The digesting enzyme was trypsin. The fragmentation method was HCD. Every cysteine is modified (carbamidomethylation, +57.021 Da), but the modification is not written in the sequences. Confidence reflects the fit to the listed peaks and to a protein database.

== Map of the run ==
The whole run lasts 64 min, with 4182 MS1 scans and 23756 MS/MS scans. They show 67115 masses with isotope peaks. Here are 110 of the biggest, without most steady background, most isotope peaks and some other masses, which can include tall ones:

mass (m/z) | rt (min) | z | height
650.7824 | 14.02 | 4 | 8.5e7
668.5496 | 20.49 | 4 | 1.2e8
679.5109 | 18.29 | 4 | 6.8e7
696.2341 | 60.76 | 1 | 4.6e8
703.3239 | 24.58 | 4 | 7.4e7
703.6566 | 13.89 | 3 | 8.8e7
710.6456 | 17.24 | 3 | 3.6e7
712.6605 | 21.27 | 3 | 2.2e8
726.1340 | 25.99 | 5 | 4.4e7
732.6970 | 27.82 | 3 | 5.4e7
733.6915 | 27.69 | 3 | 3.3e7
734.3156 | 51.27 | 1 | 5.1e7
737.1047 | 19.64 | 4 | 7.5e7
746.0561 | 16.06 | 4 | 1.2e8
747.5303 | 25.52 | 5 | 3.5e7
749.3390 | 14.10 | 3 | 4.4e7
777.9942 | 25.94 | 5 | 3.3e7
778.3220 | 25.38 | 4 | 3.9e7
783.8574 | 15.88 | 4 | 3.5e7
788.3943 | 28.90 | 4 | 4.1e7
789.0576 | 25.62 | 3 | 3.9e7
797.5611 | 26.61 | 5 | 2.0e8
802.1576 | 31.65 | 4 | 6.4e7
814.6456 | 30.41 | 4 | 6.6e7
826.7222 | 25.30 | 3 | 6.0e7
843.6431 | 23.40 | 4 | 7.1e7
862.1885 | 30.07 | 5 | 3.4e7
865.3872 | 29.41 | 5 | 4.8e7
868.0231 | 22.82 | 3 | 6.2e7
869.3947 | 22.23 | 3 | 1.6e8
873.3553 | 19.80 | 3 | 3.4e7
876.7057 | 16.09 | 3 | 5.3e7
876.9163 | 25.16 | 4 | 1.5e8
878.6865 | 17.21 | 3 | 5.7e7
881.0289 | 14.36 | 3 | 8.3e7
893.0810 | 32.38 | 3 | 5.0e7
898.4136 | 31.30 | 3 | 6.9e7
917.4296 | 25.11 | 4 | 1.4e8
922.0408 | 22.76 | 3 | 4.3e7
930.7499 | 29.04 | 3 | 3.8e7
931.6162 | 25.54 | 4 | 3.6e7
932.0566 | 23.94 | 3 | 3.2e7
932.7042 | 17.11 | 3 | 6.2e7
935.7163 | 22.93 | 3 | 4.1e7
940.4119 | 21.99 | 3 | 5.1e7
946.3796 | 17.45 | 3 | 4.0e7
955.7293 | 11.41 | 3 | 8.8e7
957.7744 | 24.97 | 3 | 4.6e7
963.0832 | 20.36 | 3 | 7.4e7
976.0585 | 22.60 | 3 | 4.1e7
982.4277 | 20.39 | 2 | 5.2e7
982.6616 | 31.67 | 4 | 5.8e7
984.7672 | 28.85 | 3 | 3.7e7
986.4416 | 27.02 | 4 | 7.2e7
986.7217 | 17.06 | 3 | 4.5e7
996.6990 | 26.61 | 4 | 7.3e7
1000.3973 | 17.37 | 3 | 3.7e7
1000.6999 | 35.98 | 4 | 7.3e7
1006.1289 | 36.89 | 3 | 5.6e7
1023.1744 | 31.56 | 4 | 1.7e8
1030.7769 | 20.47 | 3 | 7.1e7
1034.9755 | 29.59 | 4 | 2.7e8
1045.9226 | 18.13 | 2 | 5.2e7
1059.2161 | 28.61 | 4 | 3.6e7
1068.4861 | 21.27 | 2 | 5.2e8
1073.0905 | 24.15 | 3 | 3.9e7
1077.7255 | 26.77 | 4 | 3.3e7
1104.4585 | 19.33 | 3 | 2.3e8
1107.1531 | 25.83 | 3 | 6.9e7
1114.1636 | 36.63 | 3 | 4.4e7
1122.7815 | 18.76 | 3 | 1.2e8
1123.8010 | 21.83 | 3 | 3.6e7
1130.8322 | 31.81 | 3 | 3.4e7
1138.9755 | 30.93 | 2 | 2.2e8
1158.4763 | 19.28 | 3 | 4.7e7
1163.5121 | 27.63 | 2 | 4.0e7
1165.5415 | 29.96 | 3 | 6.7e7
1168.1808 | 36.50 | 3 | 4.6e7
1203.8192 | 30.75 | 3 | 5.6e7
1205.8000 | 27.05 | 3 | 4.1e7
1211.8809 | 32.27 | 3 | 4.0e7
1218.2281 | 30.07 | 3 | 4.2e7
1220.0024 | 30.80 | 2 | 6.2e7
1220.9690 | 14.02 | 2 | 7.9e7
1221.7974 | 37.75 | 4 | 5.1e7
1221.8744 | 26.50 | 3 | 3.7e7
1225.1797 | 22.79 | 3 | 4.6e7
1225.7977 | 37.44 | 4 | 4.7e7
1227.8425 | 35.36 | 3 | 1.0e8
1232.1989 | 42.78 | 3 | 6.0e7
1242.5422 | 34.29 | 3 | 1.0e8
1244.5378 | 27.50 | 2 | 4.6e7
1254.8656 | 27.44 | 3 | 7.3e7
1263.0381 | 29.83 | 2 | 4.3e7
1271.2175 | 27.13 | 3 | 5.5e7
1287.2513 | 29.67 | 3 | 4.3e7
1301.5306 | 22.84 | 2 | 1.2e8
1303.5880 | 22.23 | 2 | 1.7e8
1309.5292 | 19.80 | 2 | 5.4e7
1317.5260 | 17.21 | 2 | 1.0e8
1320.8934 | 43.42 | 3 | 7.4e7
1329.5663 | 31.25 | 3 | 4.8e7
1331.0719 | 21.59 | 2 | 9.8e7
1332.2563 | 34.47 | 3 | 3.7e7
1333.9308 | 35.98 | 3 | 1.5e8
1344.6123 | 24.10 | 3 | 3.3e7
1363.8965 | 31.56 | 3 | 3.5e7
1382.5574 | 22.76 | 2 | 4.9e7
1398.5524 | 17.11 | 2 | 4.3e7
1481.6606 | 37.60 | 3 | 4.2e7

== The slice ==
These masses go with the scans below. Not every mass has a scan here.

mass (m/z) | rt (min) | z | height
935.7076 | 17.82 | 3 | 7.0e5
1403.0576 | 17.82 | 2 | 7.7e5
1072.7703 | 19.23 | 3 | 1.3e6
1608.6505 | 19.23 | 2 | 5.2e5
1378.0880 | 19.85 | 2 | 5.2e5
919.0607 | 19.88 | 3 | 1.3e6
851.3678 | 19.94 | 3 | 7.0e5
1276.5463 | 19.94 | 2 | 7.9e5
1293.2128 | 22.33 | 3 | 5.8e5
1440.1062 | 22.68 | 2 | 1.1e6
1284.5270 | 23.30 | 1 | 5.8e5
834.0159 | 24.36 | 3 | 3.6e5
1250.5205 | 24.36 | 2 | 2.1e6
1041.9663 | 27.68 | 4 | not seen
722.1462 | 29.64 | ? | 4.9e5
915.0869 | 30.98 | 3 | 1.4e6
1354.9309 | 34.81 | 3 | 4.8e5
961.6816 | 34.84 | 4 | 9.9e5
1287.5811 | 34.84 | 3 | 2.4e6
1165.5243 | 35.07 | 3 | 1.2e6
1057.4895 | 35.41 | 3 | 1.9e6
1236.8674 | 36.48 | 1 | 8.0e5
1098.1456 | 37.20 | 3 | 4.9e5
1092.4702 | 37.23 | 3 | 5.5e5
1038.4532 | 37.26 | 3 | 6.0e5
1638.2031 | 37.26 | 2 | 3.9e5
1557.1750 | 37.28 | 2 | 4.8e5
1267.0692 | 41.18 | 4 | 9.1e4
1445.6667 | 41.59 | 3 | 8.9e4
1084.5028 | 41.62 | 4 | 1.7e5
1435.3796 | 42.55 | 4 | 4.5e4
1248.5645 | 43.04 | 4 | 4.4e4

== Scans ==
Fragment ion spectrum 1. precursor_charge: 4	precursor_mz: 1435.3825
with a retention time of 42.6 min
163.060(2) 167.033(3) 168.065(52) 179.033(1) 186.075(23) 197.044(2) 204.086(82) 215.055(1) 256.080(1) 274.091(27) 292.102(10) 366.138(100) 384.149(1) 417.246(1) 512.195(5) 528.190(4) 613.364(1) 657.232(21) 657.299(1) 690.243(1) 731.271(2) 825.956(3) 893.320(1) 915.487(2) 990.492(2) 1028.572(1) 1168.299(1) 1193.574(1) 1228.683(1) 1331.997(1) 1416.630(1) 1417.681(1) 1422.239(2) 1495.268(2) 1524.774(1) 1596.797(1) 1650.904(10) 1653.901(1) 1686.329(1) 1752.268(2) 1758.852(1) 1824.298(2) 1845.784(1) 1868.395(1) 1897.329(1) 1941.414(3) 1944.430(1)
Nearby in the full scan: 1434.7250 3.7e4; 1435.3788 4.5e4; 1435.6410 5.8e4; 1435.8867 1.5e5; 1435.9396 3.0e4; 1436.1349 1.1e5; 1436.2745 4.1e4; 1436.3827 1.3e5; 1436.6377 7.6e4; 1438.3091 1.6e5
Potential peptides:
  SNYTPITNVPPEVTVLTNSPVELR, glycosylated (about 3098 Da of glycan, composition uncertain), probability 90%
Explained peaks: 417.246 y3 +ELR, 613.364 y5 +PV, 915.487 y8 +TNS, 1028.572 y9 +L, 1228.683 y11 +TV, 1650.904 y15, 825.956 y15^2, 990.492 b9, 168.065 HexNAc-2H2O oxonium, 186.075 HexNAc-H2O oxonium, 204.086 HexNAc oxonium, 274.091 NeuAc-H2O oxonium, 292.102 NeuAc oxonium, 366.138 HexHexNAc oxonium, 512.195 HexHexNAcFuc oxonium, 528.190 Hex2HexNAc oxonium, 657.232 HexHexNAcNeuAc oxonium, 1422.239 Y1^2, 1495.268 Y1+Fuc^2, 1596.797 Y2+Fuc^2

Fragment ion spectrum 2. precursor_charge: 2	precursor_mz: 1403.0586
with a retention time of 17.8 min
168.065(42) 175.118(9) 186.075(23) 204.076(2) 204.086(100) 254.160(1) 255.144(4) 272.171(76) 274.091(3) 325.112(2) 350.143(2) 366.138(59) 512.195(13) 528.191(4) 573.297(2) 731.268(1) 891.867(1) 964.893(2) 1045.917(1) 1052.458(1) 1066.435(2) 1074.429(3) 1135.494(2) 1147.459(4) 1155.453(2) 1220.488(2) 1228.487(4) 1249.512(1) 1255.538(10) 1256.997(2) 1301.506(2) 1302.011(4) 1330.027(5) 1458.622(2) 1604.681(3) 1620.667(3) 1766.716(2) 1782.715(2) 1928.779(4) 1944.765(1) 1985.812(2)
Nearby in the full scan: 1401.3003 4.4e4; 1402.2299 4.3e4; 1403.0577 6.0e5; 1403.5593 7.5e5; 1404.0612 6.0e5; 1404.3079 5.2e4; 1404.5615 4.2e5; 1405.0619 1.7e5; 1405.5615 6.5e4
Potential peptides:
  SYNDSVDPR with an N-glycan of about 1753 Da, composition not settled, probability 90%
Explained peaks: 175.118 y1 +R, 272.171 y2 +P, 573.297 y5 +SVD, 254.160 y2-H2O, 255.144 y2-NH3, 168.065 HexNAc-2H2O oxonium, 186.075 HexNAc-H2O oxonium, 204.086 HexNAc oxonium, 366.138 HexHexNAc oxonium, 512.195 HexHexNAcFuc oxonium, 528.191 Hex2HexNAc oxonium, 891.867 Y4^2, 1052.458 Y0, 1255.538 Y1, 1458.622 Y2, 1604.681 Y2+Fuc, 1620.667 Y3, 1782.715 Y4, 1944.765 Y5

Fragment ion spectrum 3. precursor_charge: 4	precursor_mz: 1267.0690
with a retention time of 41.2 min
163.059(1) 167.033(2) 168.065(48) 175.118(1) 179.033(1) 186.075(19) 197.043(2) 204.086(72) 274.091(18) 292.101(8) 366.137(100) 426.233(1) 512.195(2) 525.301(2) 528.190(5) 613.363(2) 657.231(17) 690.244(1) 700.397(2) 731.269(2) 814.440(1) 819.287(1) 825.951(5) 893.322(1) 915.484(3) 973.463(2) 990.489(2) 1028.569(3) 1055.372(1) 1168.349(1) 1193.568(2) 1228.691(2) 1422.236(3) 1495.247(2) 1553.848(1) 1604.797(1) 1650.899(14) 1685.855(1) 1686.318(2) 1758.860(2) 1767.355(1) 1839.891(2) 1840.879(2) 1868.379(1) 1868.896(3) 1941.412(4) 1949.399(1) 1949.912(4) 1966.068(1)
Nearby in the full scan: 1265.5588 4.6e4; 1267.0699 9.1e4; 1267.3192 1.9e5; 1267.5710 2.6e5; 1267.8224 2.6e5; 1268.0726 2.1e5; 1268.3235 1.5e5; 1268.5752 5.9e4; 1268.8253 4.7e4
Potential peptides:
  SN[Glycan:HexNAc5Hex6Fuc1NeuAc1]YTPITNVPPEVTVLTNSPVELR, probability 90%
Explained peaks: 175.118 y1 +R, 613.363 y5, 700.397 y6 +S, 814.440 y7 +N, 915.484 y8 +T, 1028.569 y9 +L, 1228.691 y11 +TV, 1553.848 y14 +PEV, 1650.899 y15 +P, 825.951 y15^2, 990.489 b9, 973.463 b9-NH3, 168.065 HexNAc-2H2O oxonium, 186.075 HexNAc-H2O oxonium, 204.086 HexNAc oxonium, 274.091 NeuAc-H2O oxonium, 292.101 NeuAc oxonium, 366.137 HexHexNAc oxonium, 512.195 HexHexNAcFuc oxonium, 528.190 Hex2HexNAc oxonium, 657.231 HexHexNAcNeuAc oxonium, 1422.236 Y1^2, 1495.247 Y1+Fuc^2, 1604.797 Y3^2, 426.233 int. PITN, 525.301 int. PITNV

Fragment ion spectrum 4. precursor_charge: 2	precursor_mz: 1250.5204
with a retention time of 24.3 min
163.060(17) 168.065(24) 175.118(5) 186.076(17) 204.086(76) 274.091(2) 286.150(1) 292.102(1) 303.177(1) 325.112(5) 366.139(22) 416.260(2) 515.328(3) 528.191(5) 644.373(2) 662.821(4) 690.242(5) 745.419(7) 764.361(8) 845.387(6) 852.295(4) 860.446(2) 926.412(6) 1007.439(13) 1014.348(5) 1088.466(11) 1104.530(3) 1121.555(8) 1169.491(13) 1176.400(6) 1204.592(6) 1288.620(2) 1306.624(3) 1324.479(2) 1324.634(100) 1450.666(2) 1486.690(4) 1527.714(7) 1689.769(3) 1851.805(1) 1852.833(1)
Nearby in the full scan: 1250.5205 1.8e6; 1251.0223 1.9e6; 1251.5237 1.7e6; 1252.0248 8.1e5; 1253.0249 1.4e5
Potential peptides:
  FNDTEVLQR with an N-glycan of about 1378 Da, composition not settled, probability 90%
Explained peaks: 175.118 y1 +R, 303.177 y2 +Q, 416.260 y3 +L, 515.328 y4 +V, 644.373 y5 +E, 745.419 y6 +T, 860.446 y7 +D, 286.150 y2-NH3, 168.065 HexNAc-2H2O oxonium, 186.076 HexNAc-H2O oxonium, 204.086 HexNAc oxonium, 366.139 HexHexNAc oxonium, 528.191 Hex2HexNAc oxonium, 662.821 Y1^2, 764.361 Y2^2, 845.387 Y3^2, 926.412 Y4^2, 1007.439 Y5^2, 1121.555 Y0, 1324.634 Y1, 1527.714 Y2, 1689.769 Y3, 1851.805 Y4

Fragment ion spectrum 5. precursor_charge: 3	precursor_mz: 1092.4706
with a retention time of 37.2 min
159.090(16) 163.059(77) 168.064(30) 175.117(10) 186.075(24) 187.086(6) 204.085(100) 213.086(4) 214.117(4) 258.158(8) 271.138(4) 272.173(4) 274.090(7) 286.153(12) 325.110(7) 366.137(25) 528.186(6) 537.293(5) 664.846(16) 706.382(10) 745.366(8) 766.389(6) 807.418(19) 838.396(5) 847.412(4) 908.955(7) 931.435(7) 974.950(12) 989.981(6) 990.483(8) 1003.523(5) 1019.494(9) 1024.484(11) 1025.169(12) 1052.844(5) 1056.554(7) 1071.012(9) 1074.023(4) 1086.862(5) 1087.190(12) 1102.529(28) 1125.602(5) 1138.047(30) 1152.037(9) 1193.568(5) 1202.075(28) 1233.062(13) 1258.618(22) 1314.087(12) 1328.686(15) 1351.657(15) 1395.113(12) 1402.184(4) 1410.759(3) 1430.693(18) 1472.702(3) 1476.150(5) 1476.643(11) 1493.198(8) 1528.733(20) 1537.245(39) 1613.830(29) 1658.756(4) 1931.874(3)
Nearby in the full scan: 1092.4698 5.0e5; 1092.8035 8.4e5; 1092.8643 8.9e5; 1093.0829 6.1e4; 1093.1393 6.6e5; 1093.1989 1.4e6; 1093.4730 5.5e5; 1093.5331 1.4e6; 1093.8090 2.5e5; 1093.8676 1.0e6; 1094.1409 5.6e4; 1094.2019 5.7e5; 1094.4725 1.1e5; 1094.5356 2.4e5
Potential peptides: none found

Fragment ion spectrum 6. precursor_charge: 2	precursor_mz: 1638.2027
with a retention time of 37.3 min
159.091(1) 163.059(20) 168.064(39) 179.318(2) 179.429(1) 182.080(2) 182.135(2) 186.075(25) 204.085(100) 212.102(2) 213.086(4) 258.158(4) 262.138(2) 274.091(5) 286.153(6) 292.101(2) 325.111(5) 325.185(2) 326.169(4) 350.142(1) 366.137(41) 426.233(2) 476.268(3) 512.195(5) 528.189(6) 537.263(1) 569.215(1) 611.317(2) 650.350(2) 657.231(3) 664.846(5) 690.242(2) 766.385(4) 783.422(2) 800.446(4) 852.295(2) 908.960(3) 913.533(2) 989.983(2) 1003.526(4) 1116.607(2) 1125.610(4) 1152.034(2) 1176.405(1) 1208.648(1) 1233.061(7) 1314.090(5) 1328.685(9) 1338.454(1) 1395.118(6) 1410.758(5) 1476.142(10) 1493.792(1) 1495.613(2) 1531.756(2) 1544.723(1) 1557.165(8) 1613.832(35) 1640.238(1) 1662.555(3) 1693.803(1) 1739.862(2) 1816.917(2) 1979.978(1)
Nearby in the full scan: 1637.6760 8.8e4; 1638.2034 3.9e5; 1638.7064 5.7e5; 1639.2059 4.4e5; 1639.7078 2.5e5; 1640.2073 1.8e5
Potential peptides:
  VWPDLPNITIDK plus an N-glycan near 1865 Da; its composition is open, probability 90%
Explained peaks: 262.138 y2 +DK, 476.268 y4 +TI, 800.446 y7 +PNI, 913.533 y8 +L, 1125.610 y10 +PD, 286.153 b2 +VW, 611.317 b5 +PDL, 783.422 y7-NH3, 258.158 a2, 168.064 HexNAc-2H2O oxonium, 186.075 HexNAc-H2O oxonium, 204.085 HexNAc oxonium, 366.137 HexHexNAc oxonium, 528.189 Hex2HexNAc oxonium, 908.960 Y2^2, 989.983 Y3^2, 1152.034 Y5^2, 1410.758 Y0, 1613.832 Y1, 1816.917 Y2, 212.102 int. PN, 213.086 int. PD, 325.185 int. LPN, 326.169 int. PDL, 426.233 int. PNIT, 537.263 int. PDLPN, 650.350 int. PDLPNI, 159.091 imm W

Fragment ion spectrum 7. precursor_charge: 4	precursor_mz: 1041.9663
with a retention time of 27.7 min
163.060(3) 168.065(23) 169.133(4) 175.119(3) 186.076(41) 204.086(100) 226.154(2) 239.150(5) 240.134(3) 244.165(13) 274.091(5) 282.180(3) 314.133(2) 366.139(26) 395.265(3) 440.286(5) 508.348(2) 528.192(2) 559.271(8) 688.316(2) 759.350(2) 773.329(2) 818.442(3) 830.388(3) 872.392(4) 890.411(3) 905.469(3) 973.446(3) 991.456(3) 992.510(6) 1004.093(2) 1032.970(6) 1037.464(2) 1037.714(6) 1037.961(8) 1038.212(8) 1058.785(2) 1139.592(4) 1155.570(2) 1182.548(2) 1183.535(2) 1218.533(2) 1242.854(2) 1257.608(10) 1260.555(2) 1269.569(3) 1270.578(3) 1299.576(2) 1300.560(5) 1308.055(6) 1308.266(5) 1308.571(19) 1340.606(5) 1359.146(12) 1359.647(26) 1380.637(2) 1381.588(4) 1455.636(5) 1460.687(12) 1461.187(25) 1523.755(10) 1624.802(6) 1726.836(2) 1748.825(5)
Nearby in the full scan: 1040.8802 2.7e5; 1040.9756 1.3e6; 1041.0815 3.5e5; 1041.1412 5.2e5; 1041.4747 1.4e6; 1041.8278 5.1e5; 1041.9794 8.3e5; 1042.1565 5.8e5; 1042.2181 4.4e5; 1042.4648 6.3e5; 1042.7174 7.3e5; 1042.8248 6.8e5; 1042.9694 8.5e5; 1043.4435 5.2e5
Potential peptides:
  QKPATETSM[Oxidation]NTASHSLCEQTM[Oxidation]VNSENTYSSGSSFPVPK, probability 60%
Explained peaks: 244.165 y2 +PK, 440.286 y4 +PV, 818.442 y8, 905.469 y9 +S, 992.510 y10 +S, 1155.570 y11 +Y, 1004.093 b27^3, 226.154 y2-H2O, 239.150 b2-H2O, 240.134 b2-NH3, 1037.464 precursor-H2O^4, 1037.714 precursor-NH3^4, 1037.961 precursor-NH3^4 iso1, 1038.212 precursor-NH3^4 iso2

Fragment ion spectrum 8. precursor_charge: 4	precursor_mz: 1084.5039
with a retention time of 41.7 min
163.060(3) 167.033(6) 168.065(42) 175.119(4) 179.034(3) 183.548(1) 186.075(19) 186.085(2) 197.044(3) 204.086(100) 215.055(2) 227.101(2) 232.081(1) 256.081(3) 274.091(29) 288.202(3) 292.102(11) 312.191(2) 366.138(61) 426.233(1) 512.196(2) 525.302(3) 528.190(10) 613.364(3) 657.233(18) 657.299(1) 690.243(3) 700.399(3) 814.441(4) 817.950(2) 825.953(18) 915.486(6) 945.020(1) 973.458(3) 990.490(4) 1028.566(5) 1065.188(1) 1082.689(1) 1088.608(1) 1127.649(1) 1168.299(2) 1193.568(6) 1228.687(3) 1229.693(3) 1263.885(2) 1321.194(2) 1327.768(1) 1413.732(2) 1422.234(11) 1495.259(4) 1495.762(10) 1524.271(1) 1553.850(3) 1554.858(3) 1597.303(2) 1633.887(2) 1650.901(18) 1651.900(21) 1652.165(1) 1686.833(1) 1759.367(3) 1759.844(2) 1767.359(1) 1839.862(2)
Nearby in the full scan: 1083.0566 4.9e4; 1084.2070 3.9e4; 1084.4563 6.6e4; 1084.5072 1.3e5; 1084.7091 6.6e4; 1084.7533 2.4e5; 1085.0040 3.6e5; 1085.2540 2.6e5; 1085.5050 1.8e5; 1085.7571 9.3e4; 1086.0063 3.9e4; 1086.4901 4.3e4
Potential peptides:
  SN[Glycan:HexNAc3Hex4Fuc1NeuAc1]YTPITNVPPEVTVLTNSPVELR, probability 90%
Explained peaks: 175.119 y1 +R, 288.202 y2 +L, 613.364 y5 +PVE, 700.399 y6 +S, 814.441 y7 +N, 915.486 y8 +T, 1028.566 y9 +L, 1127.649 y10 +V, 1228.687 y11 +T, 1553.850 y14 +PEV, 1650.901 y15 +P, 825.953 y15^2, 990.490 b9, 1633.887 y15-NH3, 973.458 b9-NH3, 168.065 HexNAc-2H2O oxonium, 186.075 HexNAc-H2O oxonium, 204.086 HexNAc oxonium, 274.091 NeuAc-H2O oxonium, 292.102 NeuAc oxonium, 366.138 HexHexNAc oxonium, 512.196 HexHexNAcFuc oxonium, 528.190 Hex2HexNAc oxonium, 657.233 HexHexNAcNeuAc oxonium, 1422.234 Y1^2, 1495.259 Y1+Fuc^2, 227.101 int. PE, 312.191 int. TPI, 426.233 int. PITN, 525.302 int. PITNV, 1229.693 y11 iso1, 1495.762 Y1+Fuc^2 iso1, 1554.858 y14 iso1, 1651.900 y15 iso1

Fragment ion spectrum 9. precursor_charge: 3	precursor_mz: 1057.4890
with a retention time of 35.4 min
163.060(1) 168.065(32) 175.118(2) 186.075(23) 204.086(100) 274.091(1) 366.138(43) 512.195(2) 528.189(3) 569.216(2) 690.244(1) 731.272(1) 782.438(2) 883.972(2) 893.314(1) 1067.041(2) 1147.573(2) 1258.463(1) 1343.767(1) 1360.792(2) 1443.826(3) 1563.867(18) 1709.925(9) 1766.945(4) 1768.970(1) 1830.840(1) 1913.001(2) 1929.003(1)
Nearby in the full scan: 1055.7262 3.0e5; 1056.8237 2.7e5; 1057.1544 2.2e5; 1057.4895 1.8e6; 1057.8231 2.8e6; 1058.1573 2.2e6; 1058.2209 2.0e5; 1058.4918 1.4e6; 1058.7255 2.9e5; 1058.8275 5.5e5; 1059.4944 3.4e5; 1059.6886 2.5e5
Potential peptides: unidentified

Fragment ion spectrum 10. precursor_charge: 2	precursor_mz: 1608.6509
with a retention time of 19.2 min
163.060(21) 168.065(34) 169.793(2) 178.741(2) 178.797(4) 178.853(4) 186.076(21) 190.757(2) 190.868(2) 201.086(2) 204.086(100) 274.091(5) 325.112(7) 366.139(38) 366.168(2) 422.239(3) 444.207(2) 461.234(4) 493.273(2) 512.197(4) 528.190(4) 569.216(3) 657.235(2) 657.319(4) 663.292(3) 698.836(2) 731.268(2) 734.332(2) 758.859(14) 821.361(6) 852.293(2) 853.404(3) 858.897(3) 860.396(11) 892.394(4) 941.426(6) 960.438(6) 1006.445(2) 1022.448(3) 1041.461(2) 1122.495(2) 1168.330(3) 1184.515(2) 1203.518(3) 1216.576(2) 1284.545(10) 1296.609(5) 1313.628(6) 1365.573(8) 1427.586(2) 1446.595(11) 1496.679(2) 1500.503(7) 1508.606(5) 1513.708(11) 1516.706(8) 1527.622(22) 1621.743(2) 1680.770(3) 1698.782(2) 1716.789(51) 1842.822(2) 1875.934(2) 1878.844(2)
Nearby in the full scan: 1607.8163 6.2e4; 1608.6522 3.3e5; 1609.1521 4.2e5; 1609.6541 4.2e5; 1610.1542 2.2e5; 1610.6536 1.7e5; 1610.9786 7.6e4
Potential peptides:
  AEPPLNASASDQGEK plus an N-glycan near 1703 Da; its composition is open, probability 90%
Explained peaks: 461.234 y4, 663.292 y6 +SD, 734.332 y7 +A, 821.361 y8 +S, 892.394 y9 +A, 1006.445 y10 +N, 1216.576 y12 +PL, 1313.628 y13 +P, 657.319 y13^2, 201.086 b2 +AE, 444.207 y4-NH3, 1296.609 y13-NH3, 168.065 HexNAc-2H2O oxonium, 186.076 HexNAc-H2O oxonium, 204.086 HexNAc oxonium, 366.139 HexHexNAc oxonium, 528.190 Hex2HexNAc oxonium, 858.897 Y1^2, 960.438 Y2^2, 1041.461 Y3^2, 1122.495 Y4^2, 1203.518 Y5^2, 1513.708 Y0, 1716.789 Y1, 422.239 int. PPLN, 493.273 int. PPLNA

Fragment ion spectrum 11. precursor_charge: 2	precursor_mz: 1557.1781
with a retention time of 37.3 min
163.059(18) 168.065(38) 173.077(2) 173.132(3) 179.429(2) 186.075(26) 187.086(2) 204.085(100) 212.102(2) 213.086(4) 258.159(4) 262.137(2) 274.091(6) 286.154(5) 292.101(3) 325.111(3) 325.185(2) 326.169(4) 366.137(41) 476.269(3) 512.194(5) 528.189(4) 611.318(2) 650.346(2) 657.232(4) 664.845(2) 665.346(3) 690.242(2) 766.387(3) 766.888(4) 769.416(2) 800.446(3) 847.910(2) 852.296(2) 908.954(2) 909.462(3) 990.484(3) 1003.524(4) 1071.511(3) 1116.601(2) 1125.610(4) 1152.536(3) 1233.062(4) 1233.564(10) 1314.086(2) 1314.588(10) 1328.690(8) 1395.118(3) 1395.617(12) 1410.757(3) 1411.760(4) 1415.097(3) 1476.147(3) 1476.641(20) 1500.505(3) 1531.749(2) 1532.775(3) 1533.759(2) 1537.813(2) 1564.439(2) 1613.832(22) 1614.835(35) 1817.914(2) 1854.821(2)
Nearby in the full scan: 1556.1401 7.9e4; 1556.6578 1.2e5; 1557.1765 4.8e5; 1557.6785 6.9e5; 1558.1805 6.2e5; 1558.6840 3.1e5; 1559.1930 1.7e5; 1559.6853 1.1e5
Potential peptides:
  VWPDLPNITIDK, glycosylated (about 1703 Da of glycan, composition uncertain), probability 90%
Explained peaks: 262.137 y2 +DK, 476.269 y4 +TI, 800.446 y7 +PNI, 1125.610 y10 +PDL, 286.154 b2 +VW, 611.318 b5 +PDL, 258.159 a2, 168.065 HexNAc-2H2O oxonium, 186.075 HexNAc-H2O oxonium, 204.085 HexNAc oxonium, 366.137 HexHexNAc oxonium, 528.189 Hex2HexNAc oxonium, 908.954 Y2^2, 1410.757 Y0, 1613.832 Y1, 212.102 int. PN, 213.086 int. PD, 325.185 int. LPN, 326.169 int. PDL, 650.346 int. PDLPNI, 909.462 Y2^2 iso1, 1411.760 Y0 iso1, 1614.835 Y1 iso1

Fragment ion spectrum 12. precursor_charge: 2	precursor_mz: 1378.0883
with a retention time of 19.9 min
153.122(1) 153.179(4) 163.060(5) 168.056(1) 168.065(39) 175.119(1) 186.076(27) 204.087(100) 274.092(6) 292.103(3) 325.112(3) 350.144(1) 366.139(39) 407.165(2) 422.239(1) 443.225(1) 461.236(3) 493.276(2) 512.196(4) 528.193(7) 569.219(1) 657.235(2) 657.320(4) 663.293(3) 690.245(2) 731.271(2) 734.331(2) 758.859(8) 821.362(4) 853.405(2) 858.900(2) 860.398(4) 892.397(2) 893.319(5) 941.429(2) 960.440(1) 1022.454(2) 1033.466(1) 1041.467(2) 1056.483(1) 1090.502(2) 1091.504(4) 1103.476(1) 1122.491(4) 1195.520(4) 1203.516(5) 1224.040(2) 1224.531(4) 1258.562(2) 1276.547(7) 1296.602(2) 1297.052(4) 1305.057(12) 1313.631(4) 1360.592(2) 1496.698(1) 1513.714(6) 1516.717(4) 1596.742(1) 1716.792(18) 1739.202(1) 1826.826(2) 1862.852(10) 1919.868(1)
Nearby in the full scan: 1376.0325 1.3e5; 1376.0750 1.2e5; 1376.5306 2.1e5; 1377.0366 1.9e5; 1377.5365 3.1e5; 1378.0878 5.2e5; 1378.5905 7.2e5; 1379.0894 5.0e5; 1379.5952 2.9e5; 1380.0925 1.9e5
Potential peptides:
  AEPPLNASASDQGEK with an N-glycan of about 1241 Da, composition not settled, probability 90%
Explained peaks: 461.236 y4, 663.293 y6 +SD, 734.331 y7 +A, 821.362 y8 +S, 892.397 y9 +A, 1313.631 y13, 657.320 y13^2, 443.225 y4-H2O, 1296.602 y13-NH3, 168.065 HexNAc-2H2O oxonium, 186.076 HexNAc-H2O oxonium, 204.087 HexNAc oxonium, 366.139 HexHexNAc oxonium, 512.196 HexHexNAcFuc oxonium, 528.193 Hex2HexNAc oxonium, 858.900 Y1^2, 960.440 Y2^2, 1033.466 Y2+Fuc^2, 1041.467 Y3^2, 1122.491 Y4^2, 1203.516 Y5^2, 1513.714 Y0, 1716.792 Y1, 1862.852 Y1+Fuc, 1919.868 Y2, 422.239 int. PPLN, 493.276 int. PPLNA

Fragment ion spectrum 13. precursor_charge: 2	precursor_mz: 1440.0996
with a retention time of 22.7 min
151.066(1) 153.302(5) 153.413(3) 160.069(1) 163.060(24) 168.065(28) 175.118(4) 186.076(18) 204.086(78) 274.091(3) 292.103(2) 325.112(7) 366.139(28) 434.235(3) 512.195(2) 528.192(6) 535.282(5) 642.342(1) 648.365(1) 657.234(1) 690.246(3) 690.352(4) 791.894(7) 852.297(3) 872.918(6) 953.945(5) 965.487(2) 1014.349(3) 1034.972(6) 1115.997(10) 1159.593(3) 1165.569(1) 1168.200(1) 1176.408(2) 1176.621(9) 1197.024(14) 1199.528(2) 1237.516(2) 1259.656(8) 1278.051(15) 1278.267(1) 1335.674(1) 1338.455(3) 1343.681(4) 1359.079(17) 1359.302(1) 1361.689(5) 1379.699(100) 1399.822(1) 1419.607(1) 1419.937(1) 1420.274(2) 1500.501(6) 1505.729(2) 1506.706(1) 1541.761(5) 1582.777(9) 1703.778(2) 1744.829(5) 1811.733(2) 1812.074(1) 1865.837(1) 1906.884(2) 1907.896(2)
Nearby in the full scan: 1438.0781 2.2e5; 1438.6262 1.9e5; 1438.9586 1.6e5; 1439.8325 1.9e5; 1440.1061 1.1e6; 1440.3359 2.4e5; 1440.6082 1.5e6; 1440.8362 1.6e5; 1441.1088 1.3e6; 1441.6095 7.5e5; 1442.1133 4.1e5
Potential peptides:
  LTAENITSATR carrying about 1703 Da of N-glycan of unsettled composition, probability 90%
Explained peaks: 175.118 y1 +R, 434.235 y4 +SAT, 535.282 y5 +T, 648.365 y6 +I, 642.342 b6, 168.065 HexNAc-2H2O oxonium, 186.076 HexNAc-H2O oxonium, 204.086 HexNAc oxonium, 366.139 HexHexNAc oxonium, 528.192 Hex2HexNAc oxonium, 690.352 Y1^2, 791.894 Y2^2, 872.918 Y3^2, 953.945 Y4^2, 1034.972 Y5^2, 1176.621 Y0, 1379.699 Y1, 1582.777 Y2, 1744.829 Y3, 1906.884 Y4, 1907.896 Y4 iso1

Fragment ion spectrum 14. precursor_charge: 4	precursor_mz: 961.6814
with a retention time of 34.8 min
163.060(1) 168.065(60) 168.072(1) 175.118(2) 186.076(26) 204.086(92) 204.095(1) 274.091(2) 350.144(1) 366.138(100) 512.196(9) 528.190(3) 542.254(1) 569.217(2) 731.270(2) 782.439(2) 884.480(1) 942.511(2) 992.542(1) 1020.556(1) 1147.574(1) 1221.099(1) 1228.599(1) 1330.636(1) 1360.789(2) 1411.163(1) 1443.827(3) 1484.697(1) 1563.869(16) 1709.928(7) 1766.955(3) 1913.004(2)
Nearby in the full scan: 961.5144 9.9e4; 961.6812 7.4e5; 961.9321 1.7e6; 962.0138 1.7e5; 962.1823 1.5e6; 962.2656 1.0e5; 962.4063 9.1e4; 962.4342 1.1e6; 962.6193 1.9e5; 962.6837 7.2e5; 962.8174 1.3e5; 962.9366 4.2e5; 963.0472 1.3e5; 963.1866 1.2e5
Potential peptides: unidentified

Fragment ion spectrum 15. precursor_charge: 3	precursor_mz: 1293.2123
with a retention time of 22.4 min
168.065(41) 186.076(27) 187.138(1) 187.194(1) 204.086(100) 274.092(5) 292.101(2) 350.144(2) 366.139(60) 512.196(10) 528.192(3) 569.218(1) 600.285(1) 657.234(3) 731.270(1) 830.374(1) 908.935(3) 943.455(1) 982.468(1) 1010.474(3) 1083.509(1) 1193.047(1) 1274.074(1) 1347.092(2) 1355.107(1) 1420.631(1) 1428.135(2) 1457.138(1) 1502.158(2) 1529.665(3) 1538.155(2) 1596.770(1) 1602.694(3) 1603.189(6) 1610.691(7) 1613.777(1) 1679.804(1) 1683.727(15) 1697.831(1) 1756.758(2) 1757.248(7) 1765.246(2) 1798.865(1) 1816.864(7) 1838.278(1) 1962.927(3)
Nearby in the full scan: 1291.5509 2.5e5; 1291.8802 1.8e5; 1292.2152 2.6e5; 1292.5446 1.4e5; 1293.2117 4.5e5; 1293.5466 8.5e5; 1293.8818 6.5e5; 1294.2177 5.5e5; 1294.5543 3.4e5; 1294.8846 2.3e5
Potential peptides:
  EINSLN[Glycan:HexNAc5Hex5Fuc1NeuAc1]LTESHNSR selected as M+1, probability 90%
Explained peaks: 600.285 y5, 830.374 y7 +TE, 943.455 y8 +L, 168.065 HexNAc-2H2O oxonium, 186.076 HexNAc-H2O oxonium, 204.086 HexNAc oxonium, 274.092 NeuAc-H2O oxonium, 292.101 NeuAc oxonium, 366.139 HexHexNAc oxonium, 512.196 HexHexNAcFuc oxonium, 528.192 Hex2HexNAc oxonium, 657.234 HexHexNAcNeuAc oxonium, 908.935 Y1^2, 1010.474 Y2^2, 1083.509 Y2+Fuc^2, 1613.777 Y0, 1816.864 Y1, 1962.927 Y1+Fuc

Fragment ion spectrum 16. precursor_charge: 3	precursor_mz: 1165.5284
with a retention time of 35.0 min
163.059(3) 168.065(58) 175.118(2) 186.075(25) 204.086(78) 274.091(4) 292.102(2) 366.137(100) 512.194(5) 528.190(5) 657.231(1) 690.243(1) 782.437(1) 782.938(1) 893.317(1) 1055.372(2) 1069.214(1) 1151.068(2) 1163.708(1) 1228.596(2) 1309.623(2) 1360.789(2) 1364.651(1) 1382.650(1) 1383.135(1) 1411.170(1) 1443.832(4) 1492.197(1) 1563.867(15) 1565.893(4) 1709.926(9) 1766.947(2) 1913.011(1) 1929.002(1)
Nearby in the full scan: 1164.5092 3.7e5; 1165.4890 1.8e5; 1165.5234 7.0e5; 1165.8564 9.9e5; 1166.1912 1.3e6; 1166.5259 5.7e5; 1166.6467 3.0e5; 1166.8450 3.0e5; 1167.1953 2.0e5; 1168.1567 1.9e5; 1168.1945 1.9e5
Potential peptides: unknown

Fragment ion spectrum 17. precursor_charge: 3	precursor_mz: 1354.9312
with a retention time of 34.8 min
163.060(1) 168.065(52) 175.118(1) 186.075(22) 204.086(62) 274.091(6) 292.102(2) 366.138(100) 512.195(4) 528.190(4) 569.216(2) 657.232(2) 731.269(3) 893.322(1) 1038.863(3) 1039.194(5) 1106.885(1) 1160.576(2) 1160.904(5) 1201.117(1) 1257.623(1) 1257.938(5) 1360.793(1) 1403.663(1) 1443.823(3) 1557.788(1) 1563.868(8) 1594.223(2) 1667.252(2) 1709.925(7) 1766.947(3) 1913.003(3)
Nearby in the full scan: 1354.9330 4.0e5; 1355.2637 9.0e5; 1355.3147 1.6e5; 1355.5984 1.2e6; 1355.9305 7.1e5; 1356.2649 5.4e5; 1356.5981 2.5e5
Potential peptides: no peptide assigned

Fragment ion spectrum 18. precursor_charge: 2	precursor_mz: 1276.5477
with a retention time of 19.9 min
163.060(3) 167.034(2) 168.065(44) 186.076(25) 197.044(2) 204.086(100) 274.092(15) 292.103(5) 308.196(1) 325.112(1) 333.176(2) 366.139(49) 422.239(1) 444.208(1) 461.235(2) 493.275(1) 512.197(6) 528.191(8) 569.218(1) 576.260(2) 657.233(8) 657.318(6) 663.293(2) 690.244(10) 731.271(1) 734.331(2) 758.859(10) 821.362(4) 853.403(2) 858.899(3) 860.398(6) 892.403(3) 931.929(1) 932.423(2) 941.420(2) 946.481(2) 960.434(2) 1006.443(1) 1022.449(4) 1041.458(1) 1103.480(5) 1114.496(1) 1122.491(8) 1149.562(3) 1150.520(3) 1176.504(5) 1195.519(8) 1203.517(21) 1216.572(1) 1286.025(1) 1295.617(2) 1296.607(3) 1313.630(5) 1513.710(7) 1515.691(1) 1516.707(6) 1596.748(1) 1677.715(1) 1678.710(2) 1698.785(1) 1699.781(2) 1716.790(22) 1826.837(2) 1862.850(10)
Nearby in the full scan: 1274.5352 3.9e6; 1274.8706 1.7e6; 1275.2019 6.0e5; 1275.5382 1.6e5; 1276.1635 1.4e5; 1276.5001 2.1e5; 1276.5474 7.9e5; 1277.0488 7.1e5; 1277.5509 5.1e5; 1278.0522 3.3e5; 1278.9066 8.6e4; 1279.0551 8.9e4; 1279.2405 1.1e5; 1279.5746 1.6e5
Potential peptides:
  AEPPLNASASDQGEK carrying about 1038 Da of N-glycan of unsettled composition, probability 90%
Explained peaks: 333.176 y3 +GEK, 461.235 y4 +Q, 576.260 y5 +D, 663.293 y6 +S, 734.331 y7 +A, 821.362 y8 +S, 892.403 y9 +A, 1006.443 y10 +N, 1216.572 y12 +PL, 1313.630 y13 +P, 657.318 y13^2, 444.208 y4-NH3, 1295.617 y13-H2O, 1296.607 y13-NH3, 168.065 HexNAc-2H2O oxonium, 186.076 HexNAc-H2O oxonium, 204.086 HexNAc oxonium, 366.139 HexHexNAc oxonium, 512.197 HexHexNAcFuc oxonium, 528.191 Hex2HexNAc oxonium, 858.899 Y1^2, 931.929 Y1+Fuc^2, 960.434 Y2^2, 1041.458 Y3^2, 1122.491 Y4^2, 1203.517 Y5^2, 1513.710 Y0, 1716.790 Y1, 1862.850 Y1+Fuc, 308.196 int. PPL, 422.239 int. PPLN, 493.275 int. PPLNA, 932.423 Y1+Fuc^2 iso1

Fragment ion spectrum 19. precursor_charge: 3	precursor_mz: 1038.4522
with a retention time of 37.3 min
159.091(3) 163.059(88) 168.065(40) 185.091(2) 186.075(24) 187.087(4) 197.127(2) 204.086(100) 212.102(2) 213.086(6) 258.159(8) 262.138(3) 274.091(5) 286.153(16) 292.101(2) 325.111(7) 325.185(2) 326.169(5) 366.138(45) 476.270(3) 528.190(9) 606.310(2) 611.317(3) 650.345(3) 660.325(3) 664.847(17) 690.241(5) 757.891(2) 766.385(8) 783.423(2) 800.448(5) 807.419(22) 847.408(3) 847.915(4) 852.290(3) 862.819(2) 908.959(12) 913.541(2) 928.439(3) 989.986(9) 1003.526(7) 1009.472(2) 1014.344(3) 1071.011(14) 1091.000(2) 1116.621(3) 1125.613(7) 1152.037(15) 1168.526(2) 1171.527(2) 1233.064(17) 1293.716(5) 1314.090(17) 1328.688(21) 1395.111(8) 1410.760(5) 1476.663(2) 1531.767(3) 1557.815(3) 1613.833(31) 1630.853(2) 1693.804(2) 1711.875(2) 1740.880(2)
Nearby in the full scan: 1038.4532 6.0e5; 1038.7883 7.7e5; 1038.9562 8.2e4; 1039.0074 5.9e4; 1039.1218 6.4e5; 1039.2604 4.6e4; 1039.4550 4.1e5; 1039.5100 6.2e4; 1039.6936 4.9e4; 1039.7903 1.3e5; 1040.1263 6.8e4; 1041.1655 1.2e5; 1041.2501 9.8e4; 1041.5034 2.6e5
Potential peptides:
  VWPDLPNITIDK carrying about 1703 Da of N-glycan of unsettled composition, probability 90%
Explained peaks: 262.138 y2 +DK, 476.270 y4 +TI, 800.448 y7 +PNI, 913.541 y8 +L, 1125.613 y10 +PD, 286.153 b2 +VW, 611.317 b5 +PDL, 783.423 y7-NH3, 258.159 a2, 168.065 HexNAc-2H2O oxonium, 186.075 HexNAc-H2O oxonium, 204.086 HexNAc oxonium, 366.138 HexHexNAc oxonium, 528.190 Hex2HexNAc oxonium, 606.310 Y2^3, 660.325 Y3^3, 807.419 Y1^2, 908.959 Y2^2, 989.986 Y3^2, 1071.011 Y4^2, 1152.037 Y5^2, 1410.760 Y0, 1613.833 Y1, 185.091 int. PD-CO, 212.102 int. PN, 213.086 int. PD, 325.185 int. LPN, 326.169 int. PDL, 650.345 int. PDLPNI, 159.091 imm W

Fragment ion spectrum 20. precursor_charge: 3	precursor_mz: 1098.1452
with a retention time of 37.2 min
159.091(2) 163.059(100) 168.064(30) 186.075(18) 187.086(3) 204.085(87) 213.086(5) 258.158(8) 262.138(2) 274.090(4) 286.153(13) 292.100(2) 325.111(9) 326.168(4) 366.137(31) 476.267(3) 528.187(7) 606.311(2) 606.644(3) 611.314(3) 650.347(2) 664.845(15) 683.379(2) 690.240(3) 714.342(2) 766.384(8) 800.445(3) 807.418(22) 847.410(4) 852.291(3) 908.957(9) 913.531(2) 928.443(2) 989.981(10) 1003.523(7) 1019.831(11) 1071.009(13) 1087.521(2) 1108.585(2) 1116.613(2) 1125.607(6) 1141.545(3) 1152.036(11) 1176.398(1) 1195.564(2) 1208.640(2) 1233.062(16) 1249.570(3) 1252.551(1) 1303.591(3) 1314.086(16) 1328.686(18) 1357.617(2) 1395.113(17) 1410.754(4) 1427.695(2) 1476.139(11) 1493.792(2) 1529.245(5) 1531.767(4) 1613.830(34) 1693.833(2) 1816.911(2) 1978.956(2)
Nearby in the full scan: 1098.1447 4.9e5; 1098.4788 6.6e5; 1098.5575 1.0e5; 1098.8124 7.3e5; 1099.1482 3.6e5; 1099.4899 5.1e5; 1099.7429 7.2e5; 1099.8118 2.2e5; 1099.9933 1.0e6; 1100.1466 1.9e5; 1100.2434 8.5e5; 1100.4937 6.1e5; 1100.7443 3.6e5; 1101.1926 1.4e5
Potential peptides:
  VWPDLPNITIDK, glycosylated (about 1882 Da of glycan, composition uncertain), probability 90%
Explained peaks: 262.138 y2 +DK, 476.267 y4 +TI, 800.445 y7 +PNI, 913.531 y8 +L, 1125.607 y10 +PD, 286.153 b2 +VW, 611.314 b5 +PDL, 1108.585 y10-NH3, 258.158 a2, 168.064 HexNAc-2H2O oxonium, 186.075 HexNAc-H2O oxonium, 204.085 HexNAc oxonium, 274.090 NeuAc-H2O oxonium, 292.100 NeuAc oxonium, 366.137 HexHexNAc oxonium, 528.187 Hex2HexNAc oxonium, 606.311 Y2^3, 714.342 Y4^3, 807.418 Y1^2, 908.957 Y2^2, 989.981 Y3^2, 1071.009 Y4^2, 1152.036 Y5^2, 1410.754 Y0, 1613.830 Y1, 1816.911 Y2, 1978.956 Y3, 213.086 int. PD, 326.168 int. PDL, 650.347 int. PDLPNI, 159.091 imm W, 606.644 Y2^3 iso1

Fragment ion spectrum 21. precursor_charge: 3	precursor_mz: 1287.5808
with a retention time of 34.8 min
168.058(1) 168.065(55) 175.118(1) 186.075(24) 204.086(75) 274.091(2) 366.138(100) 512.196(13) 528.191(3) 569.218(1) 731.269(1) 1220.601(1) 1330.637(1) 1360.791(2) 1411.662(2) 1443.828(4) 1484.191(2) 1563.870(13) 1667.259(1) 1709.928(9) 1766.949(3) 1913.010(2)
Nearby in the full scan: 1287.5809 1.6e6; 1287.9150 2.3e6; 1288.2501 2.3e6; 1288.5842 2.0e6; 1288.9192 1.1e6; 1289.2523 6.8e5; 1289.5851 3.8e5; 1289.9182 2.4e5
Potential peptides: unassigned

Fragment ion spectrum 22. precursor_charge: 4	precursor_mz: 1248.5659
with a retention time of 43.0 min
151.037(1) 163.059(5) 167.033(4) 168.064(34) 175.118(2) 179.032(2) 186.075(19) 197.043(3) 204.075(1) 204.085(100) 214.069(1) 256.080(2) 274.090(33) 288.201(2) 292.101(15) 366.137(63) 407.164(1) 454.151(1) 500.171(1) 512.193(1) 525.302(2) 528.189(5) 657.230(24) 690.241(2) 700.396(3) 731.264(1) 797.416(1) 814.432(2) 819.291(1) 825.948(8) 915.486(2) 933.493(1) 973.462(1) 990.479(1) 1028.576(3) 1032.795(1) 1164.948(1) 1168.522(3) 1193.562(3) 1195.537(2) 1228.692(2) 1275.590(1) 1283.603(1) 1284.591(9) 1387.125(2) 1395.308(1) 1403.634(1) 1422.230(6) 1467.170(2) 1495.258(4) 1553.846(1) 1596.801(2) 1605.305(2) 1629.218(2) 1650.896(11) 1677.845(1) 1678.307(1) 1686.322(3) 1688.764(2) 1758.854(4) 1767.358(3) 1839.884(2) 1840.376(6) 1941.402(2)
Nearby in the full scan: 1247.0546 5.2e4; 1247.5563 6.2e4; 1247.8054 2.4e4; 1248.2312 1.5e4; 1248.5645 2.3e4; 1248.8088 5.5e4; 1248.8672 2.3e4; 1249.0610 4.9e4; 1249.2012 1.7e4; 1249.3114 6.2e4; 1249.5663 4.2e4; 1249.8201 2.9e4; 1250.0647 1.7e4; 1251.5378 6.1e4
Potential peptides:
  SN[Glycan:HexNAc4Hex5Fuc1NeuAc2]YTPITNVPPEVTVLTNSPVELR, probability 90%
Explained peaks: 175.118 y1 +R, 288.201 y2 +L, 700.396 y6, 814.432 y7 +N, 915.486 y8 +T, 1028.576 y9 +L, 1228.692 y11 +TV, 1553.846 y14 +PEV, 1650.896 y15 +P, 825.948 y15^2, 990.479 b9, 797.416 y7-NH3, 973.462 b9-NH3, 168.064 HexNAc-2H2O oxonium, 186.075 HexNAc-H2O oxonium, 204.085 HexNAc oxonium, 274.090 NeuAc-H2O oxonium, 292.101 NeuAc oxonium, 366.137 HexHexNAc oxonium, 512.193 HexHexNAcFuc oxonium, 528.189 Hex2HexNAc oxonium, 657.230 HexHexNAcNeuAc oxonium, 1422.230 Y1^2, 1495.258 Y1+Fuc^2, 1596.801 Y2+Fuc^2, 525.302 int. PITNV

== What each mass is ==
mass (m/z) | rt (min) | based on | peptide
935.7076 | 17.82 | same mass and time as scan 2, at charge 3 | SYNDSVDPR, glycosylated (about 1753 Da of glycan, composition uncertain)
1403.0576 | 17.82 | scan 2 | SYNDSVDPR carrying about 1753 Da of N-glycan of unsettled composition
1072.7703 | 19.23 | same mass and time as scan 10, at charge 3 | AEPPLNASASDQGEK, glycosylated (about 1703 Da of glycan, composition uncertain)
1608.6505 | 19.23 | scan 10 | AEPPLNASASDQGEK carrying about 1703 Da of N-glycan of unsettled composition
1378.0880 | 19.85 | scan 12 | AEPPLNASASDQGEK with an N-glycan of about 1241 Da, composition not settled
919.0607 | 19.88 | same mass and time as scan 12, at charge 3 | AEPPLNASASDQGEK plus an N-glycan near 1241 Da; its composition is open
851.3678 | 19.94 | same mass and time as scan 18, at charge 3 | AEPPLNASASDQGEK, glycosylated (about 1038 Da of glycan, composition uncertain)
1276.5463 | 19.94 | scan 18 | AEPPLNASASDQGEK with an N-glycan of about 1038 Da, composition not settled
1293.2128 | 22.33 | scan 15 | EINSLN[Glycan:HexNAc5Hex5Fuc1NeuAc1]LTESHNSR selected as M+1
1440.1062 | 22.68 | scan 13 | LTAENITSATR with an N-glycan of about 1703 Da, composition not settled
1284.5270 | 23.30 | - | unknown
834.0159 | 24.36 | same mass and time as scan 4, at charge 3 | FNDTEVLQR, glycosylated (about 1378 Da of glycan, composition uncertain)
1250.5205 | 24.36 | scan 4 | FNDTEVLQR carrying about 1378 Da of N-glycan of unsettled composition
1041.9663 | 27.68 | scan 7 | QKPATETSM[Oxidation]NTASHSLCEQTM[Oxidation]VNSENTYSSGSSFPVPK (uncertain)
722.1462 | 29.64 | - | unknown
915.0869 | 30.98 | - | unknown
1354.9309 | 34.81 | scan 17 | unknown
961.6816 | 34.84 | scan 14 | unknown
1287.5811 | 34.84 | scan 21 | unknown
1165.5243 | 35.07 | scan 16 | unknown
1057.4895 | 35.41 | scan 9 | unknown
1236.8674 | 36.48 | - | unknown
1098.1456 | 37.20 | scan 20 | VWPDLPNITIDK carrying about 1882 Da of N-glycan of unsettled composition
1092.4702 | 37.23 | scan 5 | unknown
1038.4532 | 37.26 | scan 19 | VWPDLPNITIDK carrying about 1703 Da of N-glycan of unsettled composition
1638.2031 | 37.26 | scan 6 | VWPDLPNITIDK with an N-glycan of about 1865 Da, composition not settled
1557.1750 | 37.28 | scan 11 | VWPDLPNITIDK plus an N-glycan near 1703 Da; its composition is open
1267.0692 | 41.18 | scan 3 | SN[Glycan:HexNAc5Hex6Fuc1NeuAc1]YTPITNVPPEVTVLTNSPVELR
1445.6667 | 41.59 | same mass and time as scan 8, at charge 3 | SN[Glycan:HexNAc3Hex4Fuc1NeuAc1]YTPITNVPPEVTVLTNSPVELR
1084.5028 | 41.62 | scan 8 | SN[Glycan:HexNAc3Hex4Fuc1NeuAc1]YTPITNVPPEVTVLTNSPVELR
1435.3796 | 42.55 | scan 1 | SNYTPITNVPPEVTVLTNSPVELR, glycosylated (about 3098 Da of glycan, composition uncertain)
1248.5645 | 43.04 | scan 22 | SN[Glycan:HexNAc4Hex5Fuc1NeuAc2]YTPITNVPPEVTVLTNSPVELR